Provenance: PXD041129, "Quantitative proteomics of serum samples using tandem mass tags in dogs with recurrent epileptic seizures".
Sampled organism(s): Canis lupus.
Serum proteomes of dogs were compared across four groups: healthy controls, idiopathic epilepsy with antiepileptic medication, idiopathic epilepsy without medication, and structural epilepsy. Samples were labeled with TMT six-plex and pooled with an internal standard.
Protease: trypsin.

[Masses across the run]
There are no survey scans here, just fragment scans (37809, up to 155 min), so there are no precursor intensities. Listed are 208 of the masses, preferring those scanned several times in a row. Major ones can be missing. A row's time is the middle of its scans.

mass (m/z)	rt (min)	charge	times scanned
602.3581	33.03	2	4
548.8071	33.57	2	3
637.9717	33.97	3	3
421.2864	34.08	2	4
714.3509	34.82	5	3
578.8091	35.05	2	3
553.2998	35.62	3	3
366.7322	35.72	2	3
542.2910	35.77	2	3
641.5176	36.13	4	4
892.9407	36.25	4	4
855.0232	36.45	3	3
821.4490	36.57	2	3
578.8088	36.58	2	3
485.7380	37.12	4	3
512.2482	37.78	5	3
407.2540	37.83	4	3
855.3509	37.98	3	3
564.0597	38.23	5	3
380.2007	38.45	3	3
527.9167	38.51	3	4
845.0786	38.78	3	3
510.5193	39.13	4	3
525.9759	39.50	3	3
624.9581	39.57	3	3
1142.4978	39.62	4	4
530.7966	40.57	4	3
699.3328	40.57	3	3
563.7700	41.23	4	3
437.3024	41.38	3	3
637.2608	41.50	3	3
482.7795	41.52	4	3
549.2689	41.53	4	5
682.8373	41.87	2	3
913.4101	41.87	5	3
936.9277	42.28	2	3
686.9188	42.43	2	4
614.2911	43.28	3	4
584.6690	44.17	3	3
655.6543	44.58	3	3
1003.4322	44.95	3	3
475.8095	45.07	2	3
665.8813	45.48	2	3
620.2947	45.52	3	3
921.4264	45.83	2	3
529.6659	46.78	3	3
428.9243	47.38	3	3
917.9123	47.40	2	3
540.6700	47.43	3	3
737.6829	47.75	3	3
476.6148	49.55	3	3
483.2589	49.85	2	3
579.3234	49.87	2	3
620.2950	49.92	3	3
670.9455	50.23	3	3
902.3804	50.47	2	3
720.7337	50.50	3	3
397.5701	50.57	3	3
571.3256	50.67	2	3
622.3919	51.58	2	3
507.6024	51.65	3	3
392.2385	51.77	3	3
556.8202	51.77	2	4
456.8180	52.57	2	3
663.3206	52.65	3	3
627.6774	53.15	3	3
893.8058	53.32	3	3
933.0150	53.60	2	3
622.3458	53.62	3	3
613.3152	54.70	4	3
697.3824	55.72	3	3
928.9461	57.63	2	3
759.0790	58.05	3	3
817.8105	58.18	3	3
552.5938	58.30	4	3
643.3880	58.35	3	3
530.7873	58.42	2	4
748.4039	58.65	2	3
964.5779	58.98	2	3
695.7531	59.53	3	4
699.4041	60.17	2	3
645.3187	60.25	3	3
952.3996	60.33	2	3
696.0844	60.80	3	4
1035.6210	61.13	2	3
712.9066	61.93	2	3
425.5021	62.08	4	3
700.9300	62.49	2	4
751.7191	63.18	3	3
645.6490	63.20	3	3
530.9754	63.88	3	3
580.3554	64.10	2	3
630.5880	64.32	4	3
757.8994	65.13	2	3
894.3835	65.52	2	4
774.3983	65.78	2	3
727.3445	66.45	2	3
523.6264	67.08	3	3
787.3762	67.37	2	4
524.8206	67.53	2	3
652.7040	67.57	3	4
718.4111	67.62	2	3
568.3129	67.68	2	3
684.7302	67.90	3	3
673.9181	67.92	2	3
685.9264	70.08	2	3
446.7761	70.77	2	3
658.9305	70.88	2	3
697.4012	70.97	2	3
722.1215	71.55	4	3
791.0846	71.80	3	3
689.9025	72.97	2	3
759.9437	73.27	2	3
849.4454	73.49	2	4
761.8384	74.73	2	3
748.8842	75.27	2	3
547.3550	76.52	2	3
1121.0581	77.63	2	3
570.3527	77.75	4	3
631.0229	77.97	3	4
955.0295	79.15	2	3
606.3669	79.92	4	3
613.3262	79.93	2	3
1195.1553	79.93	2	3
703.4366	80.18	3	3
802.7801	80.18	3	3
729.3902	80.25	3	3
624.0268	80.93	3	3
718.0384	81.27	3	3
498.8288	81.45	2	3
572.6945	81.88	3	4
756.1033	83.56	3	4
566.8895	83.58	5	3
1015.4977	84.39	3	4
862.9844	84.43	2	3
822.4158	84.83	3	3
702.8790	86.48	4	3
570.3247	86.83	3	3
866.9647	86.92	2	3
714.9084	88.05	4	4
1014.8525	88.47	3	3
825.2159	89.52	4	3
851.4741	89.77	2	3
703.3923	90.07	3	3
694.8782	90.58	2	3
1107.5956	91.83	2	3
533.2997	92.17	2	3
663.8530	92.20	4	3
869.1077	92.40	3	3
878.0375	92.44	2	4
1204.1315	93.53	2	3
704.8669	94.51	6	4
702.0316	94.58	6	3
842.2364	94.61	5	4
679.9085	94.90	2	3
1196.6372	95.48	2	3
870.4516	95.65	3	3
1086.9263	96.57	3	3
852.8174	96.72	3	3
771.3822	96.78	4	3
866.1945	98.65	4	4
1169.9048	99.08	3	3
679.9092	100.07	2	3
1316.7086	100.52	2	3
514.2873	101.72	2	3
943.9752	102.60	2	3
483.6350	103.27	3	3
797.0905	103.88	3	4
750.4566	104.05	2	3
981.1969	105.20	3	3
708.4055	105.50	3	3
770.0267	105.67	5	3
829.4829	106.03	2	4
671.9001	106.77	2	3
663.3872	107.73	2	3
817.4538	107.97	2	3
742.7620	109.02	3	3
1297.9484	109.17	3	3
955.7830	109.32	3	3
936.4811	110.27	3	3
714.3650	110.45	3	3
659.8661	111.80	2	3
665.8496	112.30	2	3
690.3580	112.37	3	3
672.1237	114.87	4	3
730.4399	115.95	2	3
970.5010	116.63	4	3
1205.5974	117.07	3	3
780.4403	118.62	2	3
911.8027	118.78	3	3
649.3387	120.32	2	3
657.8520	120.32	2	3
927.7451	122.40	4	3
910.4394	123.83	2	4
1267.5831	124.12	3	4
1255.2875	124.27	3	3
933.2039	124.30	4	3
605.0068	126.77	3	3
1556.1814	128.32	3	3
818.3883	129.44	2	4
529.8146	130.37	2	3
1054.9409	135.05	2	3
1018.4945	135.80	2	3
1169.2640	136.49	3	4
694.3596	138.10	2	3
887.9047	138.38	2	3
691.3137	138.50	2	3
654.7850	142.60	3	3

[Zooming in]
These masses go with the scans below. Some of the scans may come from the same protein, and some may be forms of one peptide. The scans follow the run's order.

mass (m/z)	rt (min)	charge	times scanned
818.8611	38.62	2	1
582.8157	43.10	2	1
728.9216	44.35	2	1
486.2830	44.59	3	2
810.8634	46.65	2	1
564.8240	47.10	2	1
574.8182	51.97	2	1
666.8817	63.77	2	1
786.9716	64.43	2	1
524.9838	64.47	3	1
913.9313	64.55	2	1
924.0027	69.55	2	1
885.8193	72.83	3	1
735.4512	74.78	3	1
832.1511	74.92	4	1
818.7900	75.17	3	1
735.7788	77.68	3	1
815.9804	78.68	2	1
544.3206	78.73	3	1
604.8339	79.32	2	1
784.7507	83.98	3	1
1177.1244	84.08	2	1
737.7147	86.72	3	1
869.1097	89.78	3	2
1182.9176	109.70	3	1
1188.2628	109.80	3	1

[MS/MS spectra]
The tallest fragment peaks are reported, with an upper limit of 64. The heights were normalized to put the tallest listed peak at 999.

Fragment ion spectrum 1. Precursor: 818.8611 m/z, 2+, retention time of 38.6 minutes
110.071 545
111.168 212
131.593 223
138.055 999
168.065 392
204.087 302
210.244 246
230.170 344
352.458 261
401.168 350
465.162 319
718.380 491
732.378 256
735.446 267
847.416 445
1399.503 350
Interpretation: [+229.1629]-QTMQEHSTPSM[+15.9949]D, 90%
From: Complement C1s subcomponent (C1S, A0A8I3PUL5)
Fragment annotation:
- 110.071: imm(H)
- 230.170: intact tag
- 401.168: y4-CH4SO
- 465.162: y4
- 718.380: b4
- 847.416: b5

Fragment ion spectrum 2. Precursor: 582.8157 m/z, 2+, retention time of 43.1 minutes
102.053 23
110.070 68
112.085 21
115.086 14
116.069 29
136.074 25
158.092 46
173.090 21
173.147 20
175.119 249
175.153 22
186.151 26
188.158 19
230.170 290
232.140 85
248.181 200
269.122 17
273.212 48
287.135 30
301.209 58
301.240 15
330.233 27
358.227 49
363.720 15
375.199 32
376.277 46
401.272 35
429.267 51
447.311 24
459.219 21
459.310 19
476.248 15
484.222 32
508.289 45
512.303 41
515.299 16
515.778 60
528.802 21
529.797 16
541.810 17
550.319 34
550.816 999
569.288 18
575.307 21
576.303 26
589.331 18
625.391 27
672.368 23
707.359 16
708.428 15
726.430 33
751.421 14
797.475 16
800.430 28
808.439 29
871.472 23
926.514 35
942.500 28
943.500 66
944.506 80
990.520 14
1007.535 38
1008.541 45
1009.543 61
Interpretation: [+229.1629]-AQM[+15.9949]LTAER, 99%
From: Complement C1s subcomponent (C1S, A0A8I3PUL5)
Fragment annotation:
- 158.092: y1-NH3
- 175.119: y1
- 230.170: intact tag
- 273.212: a1
- 287.135: y2-NH3
- 301.209: b1
- 375.199: y3
- 401.272: a2
- 429.267: b2
- 459.219: y4-NH3
- 476.248: y4
- 512.303: b3-CH4SO
- 550.816: parent-CH4SO^2
- 576.303: b3
- 589.331: y5
- 625.391: b4-CH4SO
- 672.368: y6-CH4SO
- 797.475: b6-CH4SO
- 800.430: y7-CH4SO
- 926.514: b7-CH4SO
- 990.520: b7

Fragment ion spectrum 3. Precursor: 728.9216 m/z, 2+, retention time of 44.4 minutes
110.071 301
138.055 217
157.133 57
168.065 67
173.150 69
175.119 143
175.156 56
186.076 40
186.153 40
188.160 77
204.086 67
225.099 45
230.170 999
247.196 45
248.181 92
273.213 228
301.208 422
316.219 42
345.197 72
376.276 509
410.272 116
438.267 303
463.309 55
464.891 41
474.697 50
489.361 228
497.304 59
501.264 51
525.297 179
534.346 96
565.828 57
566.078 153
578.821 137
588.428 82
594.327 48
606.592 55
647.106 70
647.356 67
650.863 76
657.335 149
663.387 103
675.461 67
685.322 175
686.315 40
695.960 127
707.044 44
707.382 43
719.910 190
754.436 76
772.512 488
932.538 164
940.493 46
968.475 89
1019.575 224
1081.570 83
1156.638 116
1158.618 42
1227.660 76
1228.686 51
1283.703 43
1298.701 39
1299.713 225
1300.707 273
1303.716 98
Interpretation: [+229.1629]-AHSC[+57.0215]PSVLK[+229.1629], 99%
From: Vitamin K-dependent protein S (A0A8C0NJL7)
Fragment annotation:
- 110.071: imm(H)
- 225.099: internal HS
- 230.170: intact tag
- 273.213: a1
- 301.208: b1
- 376.276: y1
- 410.272: a2
- 438.267: b2
- 489.361: y2
- 497.304: a3
- 525.297: b3
- 578.821: y8^2
- 588.428: y3
- 657.335: a4
- 675.461: y4
- 685.322: b4
- 719.910: parent-H2O^2
- 772.512: y5
- 932.538: y6
- 940.493: a7
- 968.475: b7
- 1019.575: y7
- 1081.570: b8
- 1156.638: y8

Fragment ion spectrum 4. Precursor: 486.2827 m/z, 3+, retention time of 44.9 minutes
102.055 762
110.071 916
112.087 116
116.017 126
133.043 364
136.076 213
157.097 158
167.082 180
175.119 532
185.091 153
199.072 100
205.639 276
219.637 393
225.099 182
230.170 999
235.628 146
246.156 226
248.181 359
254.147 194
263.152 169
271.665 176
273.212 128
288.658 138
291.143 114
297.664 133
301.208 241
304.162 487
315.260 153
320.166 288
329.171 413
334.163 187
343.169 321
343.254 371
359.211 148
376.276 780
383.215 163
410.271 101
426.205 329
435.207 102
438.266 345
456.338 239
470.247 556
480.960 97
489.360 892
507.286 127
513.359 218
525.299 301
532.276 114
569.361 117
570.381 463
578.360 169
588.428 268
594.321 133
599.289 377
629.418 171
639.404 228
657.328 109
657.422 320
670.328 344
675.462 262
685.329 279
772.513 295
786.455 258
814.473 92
Same neutral mass as scan 3, in a different charge state. The peaks in common include scan 3's b2, b3, b4, y1, y2, y3, y4 and y5.
Interpretation: [+229.1629]-AHSC[+57.0215]PSVLK[+229.1629], 99%
From: Vitamin K-dependent protein S (A0A8C0NJL7)
Fragment annotation:
- 110.071: imm(H)
- 133.043: imm(C(cam))
- 219.637: b2^2
- 230.170: intact tag
- 254.147: b3-H2O^2
- 263.152: b3^2
- 273.212: a1
- 301.208: b1
- 334.163: b4-H2O^2
- 343.169: b4^2
- 376.276: y1
- 410.271: a2
- 426.205: b6-H2O^2
- 435.207: b6^2
- 438.266: b2
- 489.360: y2
- 507.286: b3-H2O
- 525.299: b3
- 532.276: b8-H2O^2
- 588.428: y3
- 675.462: y4
- 685.329: b4
- 772.513: y5

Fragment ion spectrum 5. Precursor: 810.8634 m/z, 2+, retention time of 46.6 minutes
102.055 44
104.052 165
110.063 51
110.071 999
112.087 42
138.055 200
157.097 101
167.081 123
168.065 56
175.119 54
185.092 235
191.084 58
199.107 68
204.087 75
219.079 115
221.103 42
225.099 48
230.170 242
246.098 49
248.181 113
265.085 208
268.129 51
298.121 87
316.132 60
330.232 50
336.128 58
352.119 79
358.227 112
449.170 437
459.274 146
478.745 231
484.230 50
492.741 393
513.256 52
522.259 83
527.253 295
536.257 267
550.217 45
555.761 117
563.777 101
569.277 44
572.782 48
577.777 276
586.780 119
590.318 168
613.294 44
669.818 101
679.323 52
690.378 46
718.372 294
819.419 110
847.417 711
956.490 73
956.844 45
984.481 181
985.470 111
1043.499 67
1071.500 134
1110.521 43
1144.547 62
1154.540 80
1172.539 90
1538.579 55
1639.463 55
Relative to scan 1, the neutral mass is about 16.00 Da lighter. The peaks in common include that scan's b4 and b5. Shifted by that mass: scan 1's y4 to 449.170.
Interpretation: [+229.1629]-QTMQEHSTPSMD, 99%
From: Complement C1s subcomponent (C1S, A0A8I3PUL5)
Fragment annotation:
- 102.055: imm(E)
- 104.052: imm(M)
- 110.071: imm(H)
- 157.097: internal PS-CO
- 167.081: internal PS-H2O
- 185.092: internal PS
- 191.084: internal SM-CO
- 199.107: internal TP
- 219.079: internal SM
- 225.099: internal HS
- 230.170: intact tag
- 265.085: y2
- 298.121: internal PSM-H2O
- 316.132: internal PSM
- 330.232: a1
- 352.119: y3
- 358.227: b1
- 449.170: y4
- 459.274: b2
- 484.230: b6-NH3^2
- 492.741: b6^2
- 527.253: b7-H2O^2
- 536.257: b7^2
- 550.217: y5
- 577.777: b8-H2O^2
- 586.780: b8^2
- 590.318: b3
- 669.818: b10-H2O^2
- 690.378: a4
- 718.372: b4
- 819.419: a5
- 847.417: b5
- 984.481: b6
- 1071.500: b7
- 1154.540: b8-H2O
- 1172.539: b8

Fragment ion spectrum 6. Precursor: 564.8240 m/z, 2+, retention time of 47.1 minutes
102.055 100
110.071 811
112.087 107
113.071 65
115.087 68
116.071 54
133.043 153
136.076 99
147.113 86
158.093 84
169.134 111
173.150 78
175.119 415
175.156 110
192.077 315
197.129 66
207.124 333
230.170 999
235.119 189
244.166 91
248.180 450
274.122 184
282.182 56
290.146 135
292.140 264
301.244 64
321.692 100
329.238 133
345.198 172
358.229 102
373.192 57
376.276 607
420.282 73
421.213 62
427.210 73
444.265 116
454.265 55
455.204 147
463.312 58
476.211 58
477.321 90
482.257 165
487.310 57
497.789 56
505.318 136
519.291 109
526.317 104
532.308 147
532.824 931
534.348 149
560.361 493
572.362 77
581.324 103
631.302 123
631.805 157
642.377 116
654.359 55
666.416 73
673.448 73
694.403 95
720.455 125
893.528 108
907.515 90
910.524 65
Interpretation: [+229.1629]-DHVIM[+15.9949]LR, 60%
From: Complement C1s subcomponent (C1S, A0A8I3PUL5), if the peptide is right
Fragment annotation:
- 110.071: imm(H)
- 112.087: imm(R-NH3)
- 158.093: y1-NH3
- 175.119: y1
- 230.170: intact tag
- 345.198: b1
- 454.265: a2
- 482.257: b2
- 532.824: parent-CH4SO^2
- 581.324: b3
- 666.416: a4
- 694.403: b4
- 720.455: y6-CH4SO

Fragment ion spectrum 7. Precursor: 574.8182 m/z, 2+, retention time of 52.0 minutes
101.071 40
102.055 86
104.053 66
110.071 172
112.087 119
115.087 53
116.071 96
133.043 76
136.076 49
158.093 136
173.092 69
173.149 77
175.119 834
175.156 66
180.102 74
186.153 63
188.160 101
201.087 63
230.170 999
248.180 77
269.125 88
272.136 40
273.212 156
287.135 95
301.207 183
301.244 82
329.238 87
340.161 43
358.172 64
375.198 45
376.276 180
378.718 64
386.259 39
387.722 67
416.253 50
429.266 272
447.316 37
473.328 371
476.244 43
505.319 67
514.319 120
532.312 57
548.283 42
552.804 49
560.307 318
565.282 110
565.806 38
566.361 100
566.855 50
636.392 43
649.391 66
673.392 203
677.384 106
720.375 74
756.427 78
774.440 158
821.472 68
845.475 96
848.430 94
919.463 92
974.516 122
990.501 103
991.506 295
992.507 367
Compared with scan 2, this peptide measures about 15.99 Da lighter. The peaks in common include scan 2's b1, b2, y1, y3 and y4. Moved by the same mass: scan 2's b3 to 560.307, b7 to 974.516.
Interpretation: [+229.1629]-AQMLTAER, 99%
From: Complement C1s subcomponent (C1S, A0A8I3PUL5)
Fragment annotation:
- 101.071: imm(Q)
- 102.055: imm(E)
- 104.053: imm(M)
- 112.087: imm(R-NH3)
- 158.093: y1-NH3
- 175.119: y1
- 230.170: intact tag
- 273.212: a1
- 287.135: y2-NH3
- 301.207: b1
- 358.172: y3-NH3
- 375.198: y3
- 429.266: b2
- 476.244: y4
- 532.312: a3
- 560.307: b3
- 673.392: b4
- 720.375: y6
- 756.427: b5-H2O
- 774.440: b5
- 845.475: b6
- 848.430: y7
- 974.516: b7

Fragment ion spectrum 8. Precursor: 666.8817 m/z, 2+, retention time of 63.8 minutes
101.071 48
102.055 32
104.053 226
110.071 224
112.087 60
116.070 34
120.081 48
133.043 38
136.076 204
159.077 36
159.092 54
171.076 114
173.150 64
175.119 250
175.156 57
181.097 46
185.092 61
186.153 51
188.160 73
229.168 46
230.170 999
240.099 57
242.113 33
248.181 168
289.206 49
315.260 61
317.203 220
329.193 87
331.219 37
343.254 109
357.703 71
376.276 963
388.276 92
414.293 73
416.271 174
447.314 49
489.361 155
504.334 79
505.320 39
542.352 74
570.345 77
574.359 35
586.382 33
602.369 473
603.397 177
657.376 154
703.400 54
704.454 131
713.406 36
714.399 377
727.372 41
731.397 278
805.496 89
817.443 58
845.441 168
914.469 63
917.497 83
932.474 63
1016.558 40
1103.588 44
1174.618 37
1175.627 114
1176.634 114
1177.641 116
Interpretation: [+229.1629]-SVWEPEK[+229.1629], 95%
From: Complement C1s subcomponent (C1S, A0A8I3PUL5)
Fragment annotation:
- 102.055: imm(E)
- 159.092: imm(W)
- 230.170: intact tag
- 289.206: a1
- 317.203: b1
- 357.703: y4-NH3^2
- 376.276: y1
- 388.276: a2
- 416.271: b2
- 505.320: y2
- 574.359: a3
- 602.369: y3
- 703.400: a4
- 713.406: y4-H2O
- 714.399: y4-NH3
- 731.397: b4
- 917.497: y5
- 1016.558: y6

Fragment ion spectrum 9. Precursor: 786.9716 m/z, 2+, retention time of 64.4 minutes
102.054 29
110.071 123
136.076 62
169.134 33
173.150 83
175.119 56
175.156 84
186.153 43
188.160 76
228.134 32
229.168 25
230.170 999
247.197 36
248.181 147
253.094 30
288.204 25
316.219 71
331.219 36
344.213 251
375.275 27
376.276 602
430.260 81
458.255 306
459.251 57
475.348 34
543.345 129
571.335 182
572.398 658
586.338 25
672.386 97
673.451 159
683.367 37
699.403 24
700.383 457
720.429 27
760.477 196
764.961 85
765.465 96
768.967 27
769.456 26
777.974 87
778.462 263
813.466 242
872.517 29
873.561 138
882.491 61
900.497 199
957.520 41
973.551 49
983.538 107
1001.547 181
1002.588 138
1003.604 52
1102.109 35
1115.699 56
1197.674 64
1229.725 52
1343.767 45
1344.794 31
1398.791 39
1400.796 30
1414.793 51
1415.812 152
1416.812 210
Interpretation: [+229.1629]-NNLELSTPVK[+229.1629], 99%
From: Vitamin K-dependent protein S (A0A8C0NJL7)
Fragment annotation:
- 102.054: imm(E)
- 228.134: internal NL
- 230.170: intact tag
- 316.219: a1
- 344.213: b1
- 376.276: y1
- 430.260: a2
- 458.255: b2
- 475.348: y2
- 543.345: a3
- 571.335: b3
- 572.398: y3
- 672.386: a4
- 673.451: y4
- 700.383: b4
- 760.477: y5
- 777.974: parent-H2O^2
- 778.462: parent-NH3^2
- 813.466: b5
- 873.561: y6
- 882.491: b6-H2O
- 900.497: b6
- 973.551: a7
- 983.538: b7-H2O
- 1001.547: b7
- 1115.699: y8
- 1197.674: b9
- 1229.725: y9

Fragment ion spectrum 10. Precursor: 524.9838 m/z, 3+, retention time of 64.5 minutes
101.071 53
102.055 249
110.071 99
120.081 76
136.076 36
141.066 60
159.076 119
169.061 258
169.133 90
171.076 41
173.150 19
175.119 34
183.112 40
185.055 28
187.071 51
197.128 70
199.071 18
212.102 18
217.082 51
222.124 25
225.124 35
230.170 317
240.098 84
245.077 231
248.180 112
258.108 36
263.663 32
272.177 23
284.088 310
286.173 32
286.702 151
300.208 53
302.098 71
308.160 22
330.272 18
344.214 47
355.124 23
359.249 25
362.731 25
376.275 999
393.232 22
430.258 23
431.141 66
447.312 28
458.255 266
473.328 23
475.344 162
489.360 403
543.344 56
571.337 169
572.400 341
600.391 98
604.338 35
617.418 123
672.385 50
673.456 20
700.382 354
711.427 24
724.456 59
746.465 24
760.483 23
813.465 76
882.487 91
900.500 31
The same neutral mass as scan 9, at another charge and at about the same time. Shared peaks include that scan's b3, b4, b5, b6, y1, y2, y3 and y5.
Interpretation: [+229.1629]-NNLELSTPVK[+229.1629], 99%
From: Vitamin K-dependent protein S (A0A8C0NJL7)
Fragment annotation:
- 102.055: imm(E)
- 169.133: internal PV-CO
- 197.128: internal PV
- 230.170: intact tag
- 286.702: y3^2
- 344.214: b1
- 359.249: y1-NH3
- 376.275: y1
- 430.258: a2
- 458.255: b2
- 475.344: y2
- 543.344: a3
- 571.337: b3
- 572.400: y3
- 672.385: a4
- 700.382: b4
- 760.483: y5
- 813.465: b5
- 882.487: b6-H2O
- 900.500: b6

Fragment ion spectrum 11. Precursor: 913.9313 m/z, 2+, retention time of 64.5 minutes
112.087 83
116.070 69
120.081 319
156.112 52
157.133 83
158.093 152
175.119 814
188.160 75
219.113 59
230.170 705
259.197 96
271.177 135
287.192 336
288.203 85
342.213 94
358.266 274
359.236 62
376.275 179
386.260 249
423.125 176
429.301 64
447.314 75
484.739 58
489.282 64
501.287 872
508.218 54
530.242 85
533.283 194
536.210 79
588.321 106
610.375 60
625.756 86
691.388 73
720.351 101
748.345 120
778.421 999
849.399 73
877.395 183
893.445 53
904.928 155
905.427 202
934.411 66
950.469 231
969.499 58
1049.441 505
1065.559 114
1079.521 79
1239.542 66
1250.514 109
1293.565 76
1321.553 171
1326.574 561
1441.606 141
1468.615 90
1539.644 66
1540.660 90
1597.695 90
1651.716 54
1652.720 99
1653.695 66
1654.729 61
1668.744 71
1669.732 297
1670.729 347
Interpretation: [+229.1629]-GVDSC[+57.0215]EGDSGGAFALR, 99%
From: Complement C1s subcomponent (C1S, A0A8I3PUL5)
Fragment annotation:
- 112.087: imm(R-NH3)
- 120.081: imm(F)
- 158.093: y1-NH3
- 175.119: y1
- 219.113: internal AF
- 230.170: intact tag
- 259.197: a1
- 271.177: y2-NH3
- 287.192: b1
- 288.203: y2
- 342.213: y3-NH3
- 358.266: a2
- 359.236: y3
- 386.260: b2
- 489.282: y4-NH3
- 501.287: b3
- 588.321: b4
- 691.388: y7
- 720.351: a5
- 748.345: b5
- 778.421: y8
- 849.399: a6
- 877.395: b6
- 893.445: y9
- 904.928: parent-H2O^2
- 905.427: parent-H2O^2 M+1
- 934.411: b7
- 950.469: y10
- 1049.441: b8
- 1239.542: y12
- 1250.514: b11
- 1293.565: a12
- 1321.553: b12
- 1326.574: y13
- 1441.606: y14
- 1468.615: b13
- 1540.660: y15

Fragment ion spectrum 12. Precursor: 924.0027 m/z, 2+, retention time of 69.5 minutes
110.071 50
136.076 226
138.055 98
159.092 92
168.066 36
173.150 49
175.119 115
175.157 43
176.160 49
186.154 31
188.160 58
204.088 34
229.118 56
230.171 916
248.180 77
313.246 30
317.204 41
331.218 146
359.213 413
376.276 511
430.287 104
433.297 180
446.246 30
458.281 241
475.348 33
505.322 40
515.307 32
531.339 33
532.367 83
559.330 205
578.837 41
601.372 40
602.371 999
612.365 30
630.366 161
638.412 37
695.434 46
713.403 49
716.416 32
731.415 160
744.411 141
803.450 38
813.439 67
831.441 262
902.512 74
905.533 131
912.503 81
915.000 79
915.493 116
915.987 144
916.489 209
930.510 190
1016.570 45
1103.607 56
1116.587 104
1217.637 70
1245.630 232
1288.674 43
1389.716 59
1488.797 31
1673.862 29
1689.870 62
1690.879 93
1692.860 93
Against scan 8, this peptide measures about 514.24 Da heavier. The peaks in common include scan 8's y1, y2, y3 and y6. Shifted by that mass: scan 8's b1 to 831.441 (b6 here), b2 to 930.510 (b7 here), b4 to 1245.630 (b9 here).
Interpretation: [+229.1629]-EVTANSVWEPEK[+229.1629], 99%
From: Complement C1s subcomponent (C1S, A0A8I3PUL5)
Fragment annotation:
- 159.092: imm(W)
- 230.171: intact tag
- 331.218: a1
- 359.213: b1
- 376.276: y1
- 430.287: a2
- 458.281: b2
- 505.322: y2
- 531.339: a3
- 559.330: b3
- 602.371: y3
- 630.366: b4
- 713.403: y4-H2O
- 716.416: a5
- 731.415: y4
- 744.411: b5
- 803.450: a6
- 831.441: b6
- 902.512: a7
- 912.503: b7-H2O
- 915.000: parent-H2O^2
- 915.493: parent-NH3^2
- 915.987: parent-NH3^2 M+1
- 916.489: parent-NH3^2 M+2
- 930.510: b7
- 1016.570: y6
- 1116.587: b8
- 1217.637: y8
- 1245.630: b9
- 1288.674: y9
- 1389.716: y10
- 1488.797: y11

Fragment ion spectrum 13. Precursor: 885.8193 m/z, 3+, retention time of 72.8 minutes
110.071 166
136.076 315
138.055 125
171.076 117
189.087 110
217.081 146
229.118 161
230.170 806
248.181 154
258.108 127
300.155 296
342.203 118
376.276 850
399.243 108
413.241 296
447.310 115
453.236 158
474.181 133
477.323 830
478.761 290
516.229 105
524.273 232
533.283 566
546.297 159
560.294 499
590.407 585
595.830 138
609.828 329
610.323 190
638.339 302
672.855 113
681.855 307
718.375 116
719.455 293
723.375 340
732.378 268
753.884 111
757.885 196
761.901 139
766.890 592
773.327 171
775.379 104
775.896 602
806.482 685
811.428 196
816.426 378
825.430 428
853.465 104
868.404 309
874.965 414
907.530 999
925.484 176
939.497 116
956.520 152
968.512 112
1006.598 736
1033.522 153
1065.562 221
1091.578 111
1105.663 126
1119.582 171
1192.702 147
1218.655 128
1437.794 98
Interpretation: [+229.1629]-NREPVMYVGSTSVVTSELTK[+229.1629], 99%
From: Complement C1s subcomponent (C1S, A0A8I3PUL5)
Fragment annotation:
- 136.076: imm(Y)
- 171.076: internal ST-H2O
- 189.087: internal ST
- 217.081: internal SE
- 230.170: intact tag
- 376.276: y1
- 413.241: b5^2
- 477.323: y2
- 478.761: b6^2
- 560.294: b7^2
- 590.407: y3
- 609.828: b8^2
- 638.339: b9^2
- 672.855: b10-H2O^2
- 681.855: b10^2
- 719.455: y4
- 723.375: b11-H2O^2
- 732.378: b11^2
- 766.890: b12-H2O^2
- 775.896: b12^2
- 806.482: y5
- 816.426: b13-H2O^2
- 825.430: b13^2
- 874.965: b14^2
- 907.530: y6
- 925.484: b15^2
- 939.497: b6-NH3
- 956.520: b6
- 1006.598: y7
- 1033.522: b17^2
- 1105.663: y8
- 1119.582: b7
- 1192.702: y9
- 1218.655: b8
- 1437.794: y12

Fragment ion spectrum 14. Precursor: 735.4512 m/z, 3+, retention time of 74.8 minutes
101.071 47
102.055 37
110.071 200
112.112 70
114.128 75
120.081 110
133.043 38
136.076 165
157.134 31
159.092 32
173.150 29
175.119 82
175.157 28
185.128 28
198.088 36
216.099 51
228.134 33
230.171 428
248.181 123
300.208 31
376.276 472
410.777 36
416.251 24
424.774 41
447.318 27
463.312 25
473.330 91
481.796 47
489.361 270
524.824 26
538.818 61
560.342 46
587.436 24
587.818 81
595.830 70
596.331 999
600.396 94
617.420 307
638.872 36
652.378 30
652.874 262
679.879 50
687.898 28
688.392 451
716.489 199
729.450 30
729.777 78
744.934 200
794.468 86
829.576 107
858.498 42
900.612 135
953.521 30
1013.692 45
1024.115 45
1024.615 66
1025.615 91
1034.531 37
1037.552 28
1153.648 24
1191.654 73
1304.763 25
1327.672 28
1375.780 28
Interpretation: [+229.1629]-K[+229.1629]NFNNDIALVQLK[+229.1629], 99%
From: Complement C1s subcomponent (C1S, A0A8I3PUL5)
Fragment annotation:
- 101.071: imm(Q)
- 120.081: imm(F)
- 157.134: internal IA-CO
- 185.128: internal IA
- 228.134: internal VQ
- 230.171: intact tag
- 376.276: y1
- 424.774: b3^2
- 481.796: b4^2
- 489.361: y2
- 538.818: b5^2
- 587.818: b6-NH3^2
- 596.331: b6^2
- 600.396: y3-NH3
- 617.420: y3
- 652.874: b7^2
- 679.879: b8-NH3^2
- 688.392: b8^2
- 716.489: y4
- 729.450: parent-H2O^3
- 729.777: parent-NH3^3
- 744.934: b9^2
- 794.468: b10^2
- 829.576: y5
- 858.498: b11^2
- 900.612: y6
- 1013.692: y7
- 1191.654: b6
- 1375.780: b8

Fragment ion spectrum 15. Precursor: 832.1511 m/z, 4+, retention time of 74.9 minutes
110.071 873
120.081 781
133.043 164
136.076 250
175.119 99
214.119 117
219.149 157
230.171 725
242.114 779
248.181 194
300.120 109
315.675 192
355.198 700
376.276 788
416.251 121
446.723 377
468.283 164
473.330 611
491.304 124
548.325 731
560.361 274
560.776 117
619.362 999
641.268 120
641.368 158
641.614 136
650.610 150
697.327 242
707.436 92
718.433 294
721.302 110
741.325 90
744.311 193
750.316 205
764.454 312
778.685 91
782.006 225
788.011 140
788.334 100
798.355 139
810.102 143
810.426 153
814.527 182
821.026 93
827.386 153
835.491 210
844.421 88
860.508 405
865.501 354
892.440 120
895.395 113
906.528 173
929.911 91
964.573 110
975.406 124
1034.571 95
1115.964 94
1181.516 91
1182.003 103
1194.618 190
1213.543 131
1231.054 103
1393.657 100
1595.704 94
Interpretation: [+229.1629]-REDFDVESADSN[+0.9840]GHC[+57.0215]PDSLVFVAGDK[+229.1629], 95%
From: Complement C1s subcomponent (C1S, A0A8I3PUL5)
Fragment annotation:
- 110.071: imm(H)
- 120.081: imm(F)
- 133.043: imm(C(cam))
- 230.171: intact tag
- 300.120: internal PDS
- 315.675: b3^2
- 376.276: y1
- 446.723: b5^2
- 491.304: y2
- 548.325: y3
- 560.776: b7^2
- 619.362: y4
- 650.610: b15^3
- 697.327: b10^2
- 718.433: y5
- 721.302: b17^3
- 750.316: b18^3
- 788.011: b19^3
- 798.355: b12^2
- 821.026: b20^3
- 865.501: y6
- 892.440: b5
- 895.395: b14^2
- 964.573: y7
- 975.406: b15^2
- 1115.964: b18-H2O^2
- 1181.516: b19^2
- 1231.054: b20^2
- 1393.657: b10
- 1595.704: b12

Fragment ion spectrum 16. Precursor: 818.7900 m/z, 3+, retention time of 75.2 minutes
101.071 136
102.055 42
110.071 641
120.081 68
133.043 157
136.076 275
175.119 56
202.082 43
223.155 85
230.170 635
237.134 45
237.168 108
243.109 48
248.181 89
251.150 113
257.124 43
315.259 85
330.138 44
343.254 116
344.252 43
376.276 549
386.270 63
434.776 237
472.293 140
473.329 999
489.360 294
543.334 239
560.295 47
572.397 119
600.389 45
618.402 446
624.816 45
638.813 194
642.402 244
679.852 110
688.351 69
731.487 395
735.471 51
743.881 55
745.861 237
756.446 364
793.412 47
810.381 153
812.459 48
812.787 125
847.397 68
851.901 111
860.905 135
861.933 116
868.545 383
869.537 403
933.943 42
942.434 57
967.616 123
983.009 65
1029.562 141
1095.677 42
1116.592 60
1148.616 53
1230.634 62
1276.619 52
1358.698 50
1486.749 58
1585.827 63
Interpretation: [+229.1629]-IEAVNLC[+57.0215]SNQQVHLELK[+229.1629] selected as M+1, 99%
From: Vitamin K-dependent protein S (A0A8C0NJL7)
Fragment annotation:
- 101.071: imm(Q)
- 102.055: imm(E)
- 110.071: imm(H)
- 133.043: imm(C(cam))
- 202.082: internal SN
- 223.155: internal HL-CO
- 230.170: intact tag
- 237.134: internal VH
- 243.109: internal NQ
- 251.150: internal HL
- 257.124: internal QQ
- 315.259: a1
- 330.138: internal SNQ
- 343.254: b1
- 376.276: y1
- 434.776: y5^2
- 472.293: b2
- 489.360: y2
- 543.334: b3
- 600.389: y3-H2O
- 618.402: y3
- 642.402: b4
- 731.487: y4
- 756.446: b5
- 812.459: parent-H2O^3
- 812.787: parent-NH3^3
- 868.545: y5
- 869.537: b6
- 967.616: y6
- 983.009: b15^2
- 1029.562: b7
- 1095.677: y7
- 1116.592: b8
- 1230.634: b9
- 1358.698: b10
- 1486.749: b11
- 1585.827: b12

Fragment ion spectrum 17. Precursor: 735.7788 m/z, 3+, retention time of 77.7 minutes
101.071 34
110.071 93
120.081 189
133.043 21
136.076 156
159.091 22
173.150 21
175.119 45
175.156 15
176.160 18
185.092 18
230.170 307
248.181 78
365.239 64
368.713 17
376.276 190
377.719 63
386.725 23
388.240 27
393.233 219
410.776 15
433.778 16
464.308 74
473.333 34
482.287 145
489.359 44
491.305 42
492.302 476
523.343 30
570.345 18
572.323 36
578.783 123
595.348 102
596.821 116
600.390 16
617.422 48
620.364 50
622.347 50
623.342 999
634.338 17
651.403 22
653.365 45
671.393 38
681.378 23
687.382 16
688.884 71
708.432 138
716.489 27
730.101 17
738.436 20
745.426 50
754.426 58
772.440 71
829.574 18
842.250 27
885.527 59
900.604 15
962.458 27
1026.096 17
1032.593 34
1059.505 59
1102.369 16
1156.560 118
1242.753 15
Compared with scan 14, this peptide measures about 0.98 Da heavier. The peaks in common include scan 14's y1, y2, y3, y4, y5 and y6. Shifted by that mass, divided by the ion's charge: scan 14's b4^2 to 482.287, b6^2 to 596.821, b7^2 to 653.365, b8^2 to 688.884, b9^2 to 745.426.
Interpretation: [+229.1629]-K[+229.1629]NFN[+0.9840]NDIALVQLK[+229.1629], 65%; or [+229.1629]-K[+229.1629]N[+0.9840]FNNDIALVQLK[+229.1629], 35%
From: Complement C1s subcomponent (C1S, A0A8I3PUL5)
Fragment annotation (first sequence):
- 101.071: imm(Q)
- 120.081: imm(F)
- 230.170: intact tag
- 376.276: y1
- 482.287: b4^2
- 489.359: y2
- 596.821: b6^2
- 600.390: y3-NH3
- 617.422: y3
- 653.365: b7^2
- 688.884: b8^2
- 716.489: y4
- 730.101: parent-NH3^3
- 745.426: b9^2
- 829.574: y5
- 900.604: y6
- 1242.753: y9

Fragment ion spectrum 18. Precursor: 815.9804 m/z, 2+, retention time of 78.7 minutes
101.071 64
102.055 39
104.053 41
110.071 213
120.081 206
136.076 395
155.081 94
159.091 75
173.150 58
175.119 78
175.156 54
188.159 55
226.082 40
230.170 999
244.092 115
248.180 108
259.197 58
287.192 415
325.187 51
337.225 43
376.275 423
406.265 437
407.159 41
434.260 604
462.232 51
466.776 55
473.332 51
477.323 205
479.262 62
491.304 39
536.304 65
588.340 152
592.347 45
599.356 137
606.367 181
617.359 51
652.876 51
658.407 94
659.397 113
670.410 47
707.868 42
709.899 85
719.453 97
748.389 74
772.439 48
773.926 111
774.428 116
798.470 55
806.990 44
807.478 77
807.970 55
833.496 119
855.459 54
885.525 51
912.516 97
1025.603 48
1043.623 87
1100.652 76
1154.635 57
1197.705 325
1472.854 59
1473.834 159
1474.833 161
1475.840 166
Interpretation: [+229.1629]-GFPGPLNIETK[+229.1629], 99%
From: Complement C1s subcomponent (C1S, A0A8I3PUL5)
Fragment annotation:
- 102.055: imm(E)
- 120.081: imm(F)
- 155.081: internal PG
- 230.170: intact tag
- 259.197: a1
- 287.192: b1
- 325.187: internal PLN
- 376.275: y1
- 406.265: a2
- 434.260: b2
- 477.323: y2
- 479.262: internal PGPLN
- 588.340: b4
- 592.347: internal PGPLNI
- 599.356: y9^2
- 606.367: y3
- 719.453: y4
- 798.470: b6
- 807.478: parent-NH3^2
- 833.496: y5
- 912.516: b7
- 1025.603: b8
- 1043.623: y7
- 1100.652: y8
- 1154.635: b9
- 1197.705: y9

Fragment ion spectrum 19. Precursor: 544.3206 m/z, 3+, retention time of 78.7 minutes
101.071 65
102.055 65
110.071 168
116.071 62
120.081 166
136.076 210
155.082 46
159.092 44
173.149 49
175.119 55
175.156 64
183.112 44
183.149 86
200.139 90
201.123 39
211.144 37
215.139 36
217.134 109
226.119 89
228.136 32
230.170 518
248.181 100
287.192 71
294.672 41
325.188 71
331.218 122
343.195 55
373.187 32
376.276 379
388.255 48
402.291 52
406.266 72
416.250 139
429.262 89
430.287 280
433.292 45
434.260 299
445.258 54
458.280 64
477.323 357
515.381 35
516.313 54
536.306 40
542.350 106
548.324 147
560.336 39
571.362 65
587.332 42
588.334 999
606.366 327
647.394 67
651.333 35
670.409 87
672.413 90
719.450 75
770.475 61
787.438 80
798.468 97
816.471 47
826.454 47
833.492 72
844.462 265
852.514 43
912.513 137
The same neutral mass as scan 18, at another charge and at about the same time. Shared peaks include that scan's b4, b6, b7, y1, y2, y3, y4 and y5.
Interpretation: [+229.1629]-GFPGPLNIETK[+229.1629], 90%
From: Complement C1s subcomponent (C1S, A0A8I3PUL5)
Fragment annotation:
- 102.055: imm(E)
- 120.081: imm(F)
- 155.082: internal PG
- 183.149: internal PL-CO
- 200.139: internal LN-CO
- 211.144: internal PL
- 228.136: internal LN
- 230.170: intact tag
- 287.192: b1
- 325.188: internal PLN
- 376.276: y1
- 406.266: a2
- 416.250: b2-H2O
- 434.260: b2
- 477.323: y2
- 560.336: a4
- 588.334: b4
- 606.366: y3
- 719.450: y4
- 770.475: a6
- 798.468: b6
- 816.471: y5-NH3
- 833.492: y5
- 912.513: b7

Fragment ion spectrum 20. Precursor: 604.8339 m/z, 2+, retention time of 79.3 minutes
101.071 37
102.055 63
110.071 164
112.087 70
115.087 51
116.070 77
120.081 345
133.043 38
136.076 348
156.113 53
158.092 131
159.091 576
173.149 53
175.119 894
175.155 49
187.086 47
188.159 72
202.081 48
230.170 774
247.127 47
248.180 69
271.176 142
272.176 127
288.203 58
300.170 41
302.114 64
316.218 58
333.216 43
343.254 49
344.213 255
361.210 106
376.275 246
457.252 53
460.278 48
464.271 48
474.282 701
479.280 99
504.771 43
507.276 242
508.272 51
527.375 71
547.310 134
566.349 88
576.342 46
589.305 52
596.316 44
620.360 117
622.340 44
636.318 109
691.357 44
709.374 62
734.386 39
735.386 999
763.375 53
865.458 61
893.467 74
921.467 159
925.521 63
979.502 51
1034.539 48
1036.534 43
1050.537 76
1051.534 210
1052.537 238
Interpretation: [+229.1629]-NYIDWIR, 99%
From: Complement C1s subcomponent (C1S, A0A8I3PUL5)
Fragment annotation:
- 112.087: imm(R-NH3)
- 136.076: imm(Y)
- 158.092: y1-NH3
- 159.091: imm(W)
- 175.119: y1
- 230.170: intact tag
- 271.176: y2-NH3
- 272.176: internal WI-CO
- 288.203: y2
- 300.170: internal WI
- 302.114: internal DW
- 316.218: a1
- 344.213: b1
- 457.252: y3-NH3
- 474.282: y3
- 479.280: a2
- 507.276: b2
- 589.305: y4
- 596.316: parent-NH3^2
- 620.360: b3
- 735.386: b4
- 865.458: y6
- 893.467: a5
- 921.467: b5

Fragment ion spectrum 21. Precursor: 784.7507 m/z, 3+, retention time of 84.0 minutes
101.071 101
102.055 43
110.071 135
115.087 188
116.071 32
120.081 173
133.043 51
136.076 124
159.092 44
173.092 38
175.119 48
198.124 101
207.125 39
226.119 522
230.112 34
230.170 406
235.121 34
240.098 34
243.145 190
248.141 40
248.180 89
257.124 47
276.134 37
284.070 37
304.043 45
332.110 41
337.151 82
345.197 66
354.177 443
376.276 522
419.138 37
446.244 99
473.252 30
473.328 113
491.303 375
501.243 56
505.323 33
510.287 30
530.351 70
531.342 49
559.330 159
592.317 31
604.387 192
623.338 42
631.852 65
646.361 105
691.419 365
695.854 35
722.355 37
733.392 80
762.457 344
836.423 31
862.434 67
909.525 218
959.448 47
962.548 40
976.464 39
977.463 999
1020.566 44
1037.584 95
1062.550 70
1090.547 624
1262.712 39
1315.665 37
Interpretation: [+229.1629]-DTISSEDLPQQFASLDK[+229.1629], 99%
From: Vitamin K-dependent protein S (A0A8C0NJL7)
Fragment annotation:
- 101.071: imm(Q)
- 102.055: imm(E)
- 120.081: imm(F)
- 198.124: internal PQ-CO
- 226.119: internal PQ
- 230.170: intact tag
- 248.141: internal QF-CO
- 257.124: internal QQ
- 276.134: internal QF
- 332.110: internal SED
- 345.197: b1
- 354.177: internal PQQ
- 376.276: y1
- 419.138: internal SSED
- 446.244: b2
- 491.303: y2
- 501.243: internal PQQF
- 510.287: y7-H2O^2
- 559.330: b3
- 604.387: y3
- 623.338: y9-NH3^2
- 631.852: y9^2
- 646.361: b4
- 691.419: y4
- 733.392: b5
- 762.457: y5
- 862.434: b6
- 909.525: y6
- 959.448: b7-H2O
- 977.463: b7
- 1020.566: y7-NH3
- 1037.584: y7
- 1062.550: a8
- 1090.547: b8
- 1315.665: b10

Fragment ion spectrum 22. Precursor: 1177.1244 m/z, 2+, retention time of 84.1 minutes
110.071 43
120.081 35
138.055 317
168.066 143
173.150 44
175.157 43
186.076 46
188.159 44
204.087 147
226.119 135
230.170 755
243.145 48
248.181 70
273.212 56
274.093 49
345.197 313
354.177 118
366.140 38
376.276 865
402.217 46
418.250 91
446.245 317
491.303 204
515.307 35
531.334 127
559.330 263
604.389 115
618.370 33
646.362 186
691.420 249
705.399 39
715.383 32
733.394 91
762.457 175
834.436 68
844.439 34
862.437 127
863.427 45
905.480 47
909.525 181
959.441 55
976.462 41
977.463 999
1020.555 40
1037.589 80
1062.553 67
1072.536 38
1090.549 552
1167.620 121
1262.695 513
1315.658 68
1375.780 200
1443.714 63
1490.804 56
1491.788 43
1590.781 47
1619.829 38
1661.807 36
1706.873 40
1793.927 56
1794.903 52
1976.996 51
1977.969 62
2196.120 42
Interpretation: [+229.1629]-DTISSEDLPQQFASLDK[+229.1629] selected as M+1, 99%
From: Vitamin K-dependent protein S (A0A8C0NJL7)
Fragment annotation:
- 120.081: imm(F)
- 226.119: internal PQ
- 230.170: intact tag
- 345.197: b1
- 354.177: internal PQQ
- 376.276: y1
- 418.250: a2
- 446.245: b2
- 491.303: y2
- 531.334: a3
- 559.330: b3
- 604.389: y3
- 618.370: a4
- 646.362: b4
- 691.420: y4
- 705.399: a5
- 715.383: b5-H2O
- 733.394: b5
- 762.457: y5
- 834.436: a6
- 862.437: b6
- 909.525: y6
- 977.463: b7
- 1020.555: y7-NH3
- 1037.589: y7
- 1062.553: a8
- 1072.536: b8-H2O
- 1090.549: b8
- 1167.620: parent-H2O^2
- 1262.695: y9
- 1315.658: b10
- 1375.780: y10
- 1443.714: b11
- 1490.804: y11
- 1590.781: b12
- 1706.873: y13
- 1793.927: y14

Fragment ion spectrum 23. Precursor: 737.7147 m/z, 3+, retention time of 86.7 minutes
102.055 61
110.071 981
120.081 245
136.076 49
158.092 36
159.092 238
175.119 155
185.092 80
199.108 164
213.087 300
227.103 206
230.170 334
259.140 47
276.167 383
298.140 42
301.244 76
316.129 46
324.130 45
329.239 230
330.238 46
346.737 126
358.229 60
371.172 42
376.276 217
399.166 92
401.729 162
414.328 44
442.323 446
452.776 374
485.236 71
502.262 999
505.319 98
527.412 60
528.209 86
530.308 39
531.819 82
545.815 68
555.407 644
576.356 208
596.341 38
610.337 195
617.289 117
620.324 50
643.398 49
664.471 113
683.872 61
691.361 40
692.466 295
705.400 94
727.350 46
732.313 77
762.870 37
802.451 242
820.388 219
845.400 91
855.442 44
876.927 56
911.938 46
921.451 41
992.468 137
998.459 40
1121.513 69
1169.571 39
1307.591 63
Interpretation: [+229.1629]-VIIHPDWEFLDDPETR, 99%
From: Complement C1s subcomponent (C1S, A0A8I3PUL5)
Fragment annotation:
- 102.055: imm(E)
- 110.071: imm(H)
- 120.081: imm(F)
- 158.092: y1-NH3
- 159.092: imm(W)
- 175.119: y1
- 185.092: internal PD-CO
- 199.108: internal PE-CO
- 213.087: internal PD
- 227.103: internal PE
- 230.170: intact tag
- 259.140: y2-NH3
- 276.167: y2
- 301.244: a1
- 316.129: internal WE
- 329.239: b1
- 346.737: b4^2
- 399.166: internal PDW
- 414.328: a2
- 442.323: b2
- 452.776: b6^2
- 485.236: y4-NH3
- 502.262: y4
- 527.412: a3
- 528.209: internal PDWE
- 545.815: b7^2
- 555.407: b3
- 610.337: b8^2
- 617.289: y5
- 664.471: a4
- 683.872: b9^2
- 692.466: b4
- 732.313: y6
- 845.400: y7
- 855.442: b12^2
- 992.468: y8
- 1121.513: y9
- 1307.591: y10

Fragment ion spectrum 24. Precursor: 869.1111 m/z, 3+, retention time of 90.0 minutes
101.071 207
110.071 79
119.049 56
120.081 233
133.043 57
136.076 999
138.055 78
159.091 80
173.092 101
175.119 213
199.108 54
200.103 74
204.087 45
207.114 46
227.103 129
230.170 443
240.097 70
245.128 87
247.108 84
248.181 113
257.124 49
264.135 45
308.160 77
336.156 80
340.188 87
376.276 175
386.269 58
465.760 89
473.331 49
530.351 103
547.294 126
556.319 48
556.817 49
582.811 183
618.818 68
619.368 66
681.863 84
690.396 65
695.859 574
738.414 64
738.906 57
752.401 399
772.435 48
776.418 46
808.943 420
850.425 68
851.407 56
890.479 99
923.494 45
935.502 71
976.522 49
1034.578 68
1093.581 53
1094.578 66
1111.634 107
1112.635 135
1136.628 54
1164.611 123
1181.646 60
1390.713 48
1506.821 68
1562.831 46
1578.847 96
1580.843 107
Interpretation: [+229.1629]-VDINTYVFTNNMIC[+57.0215]AGGEK[+229.1629] selected as M+1, 75%; or [+229.1629]-VDINTYVFTNN[+0.9840]MIC[+57.0215]AGGEK[+229.1629], 5%
From: Complement C1s subcomponent (C1S, A0A8I3PUL5), if the peptide is right
Fragment annotation (first sequence):
- 120.081: imm(F)
- 133.043: imm(C(cam))
- 136.076: imm(Y)
- 230.170: intact tag
- 376.276: y1
- 619.368: y4
- 690.396: y5
- 772.435: b5
- 850.425: y6
- 935.502: b6
- 1034.578: b7
- 1164.611: b8-NH3
- 1181.646: b8

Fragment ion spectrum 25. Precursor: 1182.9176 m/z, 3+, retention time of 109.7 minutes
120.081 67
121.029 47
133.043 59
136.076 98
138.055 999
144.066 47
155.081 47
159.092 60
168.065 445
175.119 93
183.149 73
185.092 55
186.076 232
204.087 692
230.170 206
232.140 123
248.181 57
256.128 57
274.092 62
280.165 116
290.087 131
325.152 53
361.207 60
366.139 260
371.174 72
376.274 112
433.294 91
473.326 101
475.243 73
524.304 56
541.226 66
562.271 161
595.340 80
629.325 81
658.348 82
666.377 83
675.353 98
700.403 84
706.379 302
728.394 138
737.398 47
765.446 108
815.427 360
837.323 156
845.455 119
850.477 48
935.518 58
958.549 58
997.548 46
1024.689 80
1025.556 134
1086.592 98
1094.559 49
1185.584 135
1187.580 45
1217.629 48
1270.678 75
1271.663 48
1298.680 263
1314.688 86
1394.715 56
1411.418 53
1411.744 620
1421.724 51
Interpretation: [+229.1629]-MGPNVSPIC[+57.0215]LPGTSSEYDPPMGALGLISGWGR selected as M+1, 99%
From: Complement C1s subcomponent (C1S, A0A8I3PUL5)
Fragment annotation:
- 133.043: imm(C(cam))
- 136.076: imm(Y)
- 159.092: imm(W)
- 175.119: y1
- 230.170: intact tag
- 232.140: y2
- 256.128: internal PGT
- 361.207: b1
- 371.174: internal PIC[+57.0215]
- 475.243: y4
- 562.271: y5
- 629.325: b4
- 675.353: y6
- 706.379: y14^2
- 728.394: b5
- 815.427: b6
- 845.455: y8
- 958.549: y9
- 1025.556: b8
- 1086.592: y11
- 1185.584: b9
- 1217.629: y12
- 1270.678: a10
- 1298.680: b10
- 1314.688: y13
- 1394.715: y14-NH3
- 1411.744: y14

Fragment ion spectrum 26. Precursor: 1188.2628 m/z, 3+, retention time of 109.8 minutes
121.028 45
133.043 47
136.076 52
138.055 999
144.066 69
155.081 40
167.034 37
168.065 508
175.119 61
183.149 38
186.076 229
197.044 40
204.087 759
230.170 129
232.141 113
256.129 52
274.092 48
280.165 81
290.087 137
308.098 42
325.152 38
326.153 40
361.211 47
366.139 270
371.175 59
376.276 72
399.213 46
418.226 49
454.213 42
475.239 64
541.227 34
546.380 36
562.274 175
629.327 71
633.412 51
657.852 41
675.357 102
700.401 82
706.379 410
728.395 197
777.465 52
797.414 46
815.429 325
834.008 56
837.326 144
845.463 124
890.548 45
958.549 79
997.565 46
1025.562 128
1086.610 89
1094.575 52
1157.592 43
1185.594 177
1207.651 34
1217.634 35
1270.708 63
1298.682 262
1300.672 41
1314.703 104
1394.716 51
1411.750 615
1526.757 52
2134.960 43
Interpretation: [+229.1629]-MGPNVSPIC[+57.0215]LP[+15.9949]GTSSEYDPPMGALGLISGWGR selected as M+1, 90%
From: Complement C1s subcomponent (C1S, A0A8I3PUL5)
Fragment annotation:
- 133.043: imm(C(cam))
- 136.076: imm(Y)
- 155.081: internal GP
- 175.119: y1
- 230.170: intact tag
- 232.141: y2
- 326.153: internal PPM
- 361.211: b1
- 371.175: internal PIC[+57.0215]
- 454.213: internal PPMGA
- 475.239: y4
- 562.274: y5
- 629.327: b4
- 657.852: y13^2
- 675.357: y6
- 700.401: a5
- 706.379: y14^2
- 728.395: b5
- 797.414: b6-H2O
- 815.429: b6
- 845.463: y8
- 958.549: y9
- 997.565: a8
- 1025.562: b8
- 1086.610: y11
- 1185.594: b9
- 1217.634: y12
- 1298.682: b10
- 1314.703: y13
- 1394.716: b11-NH3

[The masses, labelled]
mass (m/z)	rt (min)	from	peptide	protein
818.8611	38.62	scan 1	[+229.1629]-QTMQEHSTPSM[+15.9949]D	C1S
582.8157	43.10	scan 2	[+229.1629]-AQM[+15.9949]LTAER	C1S
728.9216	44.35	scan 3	[+229.1629]-AHSC[+57.0215]PSVLK[+229.1629]	Vitamin K-dependent protein S (A0A8C0NJL7)
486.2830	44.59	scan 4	[+229.1629]-AHSC[+57.0215]PSVLK[+229.1629]	Vitamin K-dependent protein S (A0A8C0NJL7)
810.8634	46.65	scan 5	[+229.1629]-QTMQEHSTPSMD	C1S
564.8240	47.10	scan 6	[+229.1629]-DHVIM[+15.9949]LR (uncertain)	C1S, if the peptide is right
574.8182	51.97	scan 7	[+229.1629]-AQMLTAER	C1S
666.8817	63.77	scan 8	[+229.1629]-SVWEPEK[+229.1629]	C1S
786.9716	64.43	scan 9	[+229.1629]-NNLELSTPVK[+229.1629]	Vitamin K-dependent protein S (A0A8C0NJL7)
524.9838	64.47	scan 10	[+229.1629]-NNLELSTPVK[+229.1629]	Vitamin K-dependent protein S (A0A8C0NJL7)
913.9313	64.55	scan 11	[+229.1629]-GVDSC[+57.0215]EGDSGGAFALR	C1S
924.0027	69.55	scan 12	[+229.1629]-EVTANSVWEPEK[+229.1629]	C1S
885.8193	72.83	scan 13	[+229.1629]-NREPVMYVGSTSVVTSELTK[+229.1629]	C1S
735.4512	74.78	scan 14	[+229.1629]-K[+229.1629]NFNNDIALVQLK[+229.1629]	C1S
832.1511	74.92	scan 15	[+229.1629]-REDFDVESADSN[+0.9840]GHC[+57.0215]PDSLVFVAGDK[+229.1629]	C1S
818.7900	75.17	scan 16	[+229.1629]-IEAVNLC[+57.0215]SNQQVHLELK[+229.1629] selected as M+1	Vitamin K-dependent protein S (A0A8C0NJL7)
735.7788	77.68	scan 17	[+229.1629]-K[+229.1629]NFN[+0.9840]NDIALVQLK[+229.1629] (site uncertain)	C1S
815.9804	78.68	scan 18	[+229.1629]-GFPGPLNIETK[+229.1629]	C1S
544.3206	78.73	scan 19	[+229.1629]-GFPGPLNIETK[+229.1629]	C1S
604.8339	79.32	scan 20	[+229.1629]-NYIDWIR	C1S
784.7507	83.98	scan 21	[+229.1629]-DTISSEDLPQQFASLDK[+229.1629]	Vitamin K-dependent protein S (A0A8C0NJL7)
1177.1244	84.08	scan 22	[+229.1629]-DTISSEDLPQQFASLDK[+229.1629] selected as M+1	Vitamin K-dependent protein S (A0A8C0NJL7)
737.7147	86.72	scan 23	[+229.1629]-VIIHPDWEFLDDPETR	C1S
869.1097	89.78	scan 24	[+229.1629]-VDINTYVFTNNMIC[+57.0215]AGGEK[+229.1629] selected as M+1 (uncertain)	C1S, if the peptide is right
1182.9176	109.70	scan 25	[+229.1629]-MGPNVSPIC[+57.0215]LPGTSSEYDPPMGALGLISGWGR selected as M+1	C1S
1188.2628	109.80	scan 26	[+229.1629]-MGPNVSPIC[+57.0215]LP[+15.9949]GTSSEYDPPMGALGLISGWGR selected as M+1	C1S

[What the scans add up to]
- Scans 1, 2, 5, 7, 8, 11, 12, 13, 14, 15, 17, 18, 19, 20, 23, 25 and 26: 12 peptides of Complement C1s subcomponent (C1S, A0A8I3PUL5). These scans cover residues 227-252, 261-271, 304-315, 487-543, 548-579, 631-646 and 678-696 of its 696 residues. Scans 6 and 24 may belong here too.
- Scans 3, 4, 9, 10, 16, 21 and 22: 4 peptides of Vitamin K-dependent protein S (A0A8C0NJL7). These scans cover residues 570-586, 590-599, 601-617 and 671-679 of its 684 residues.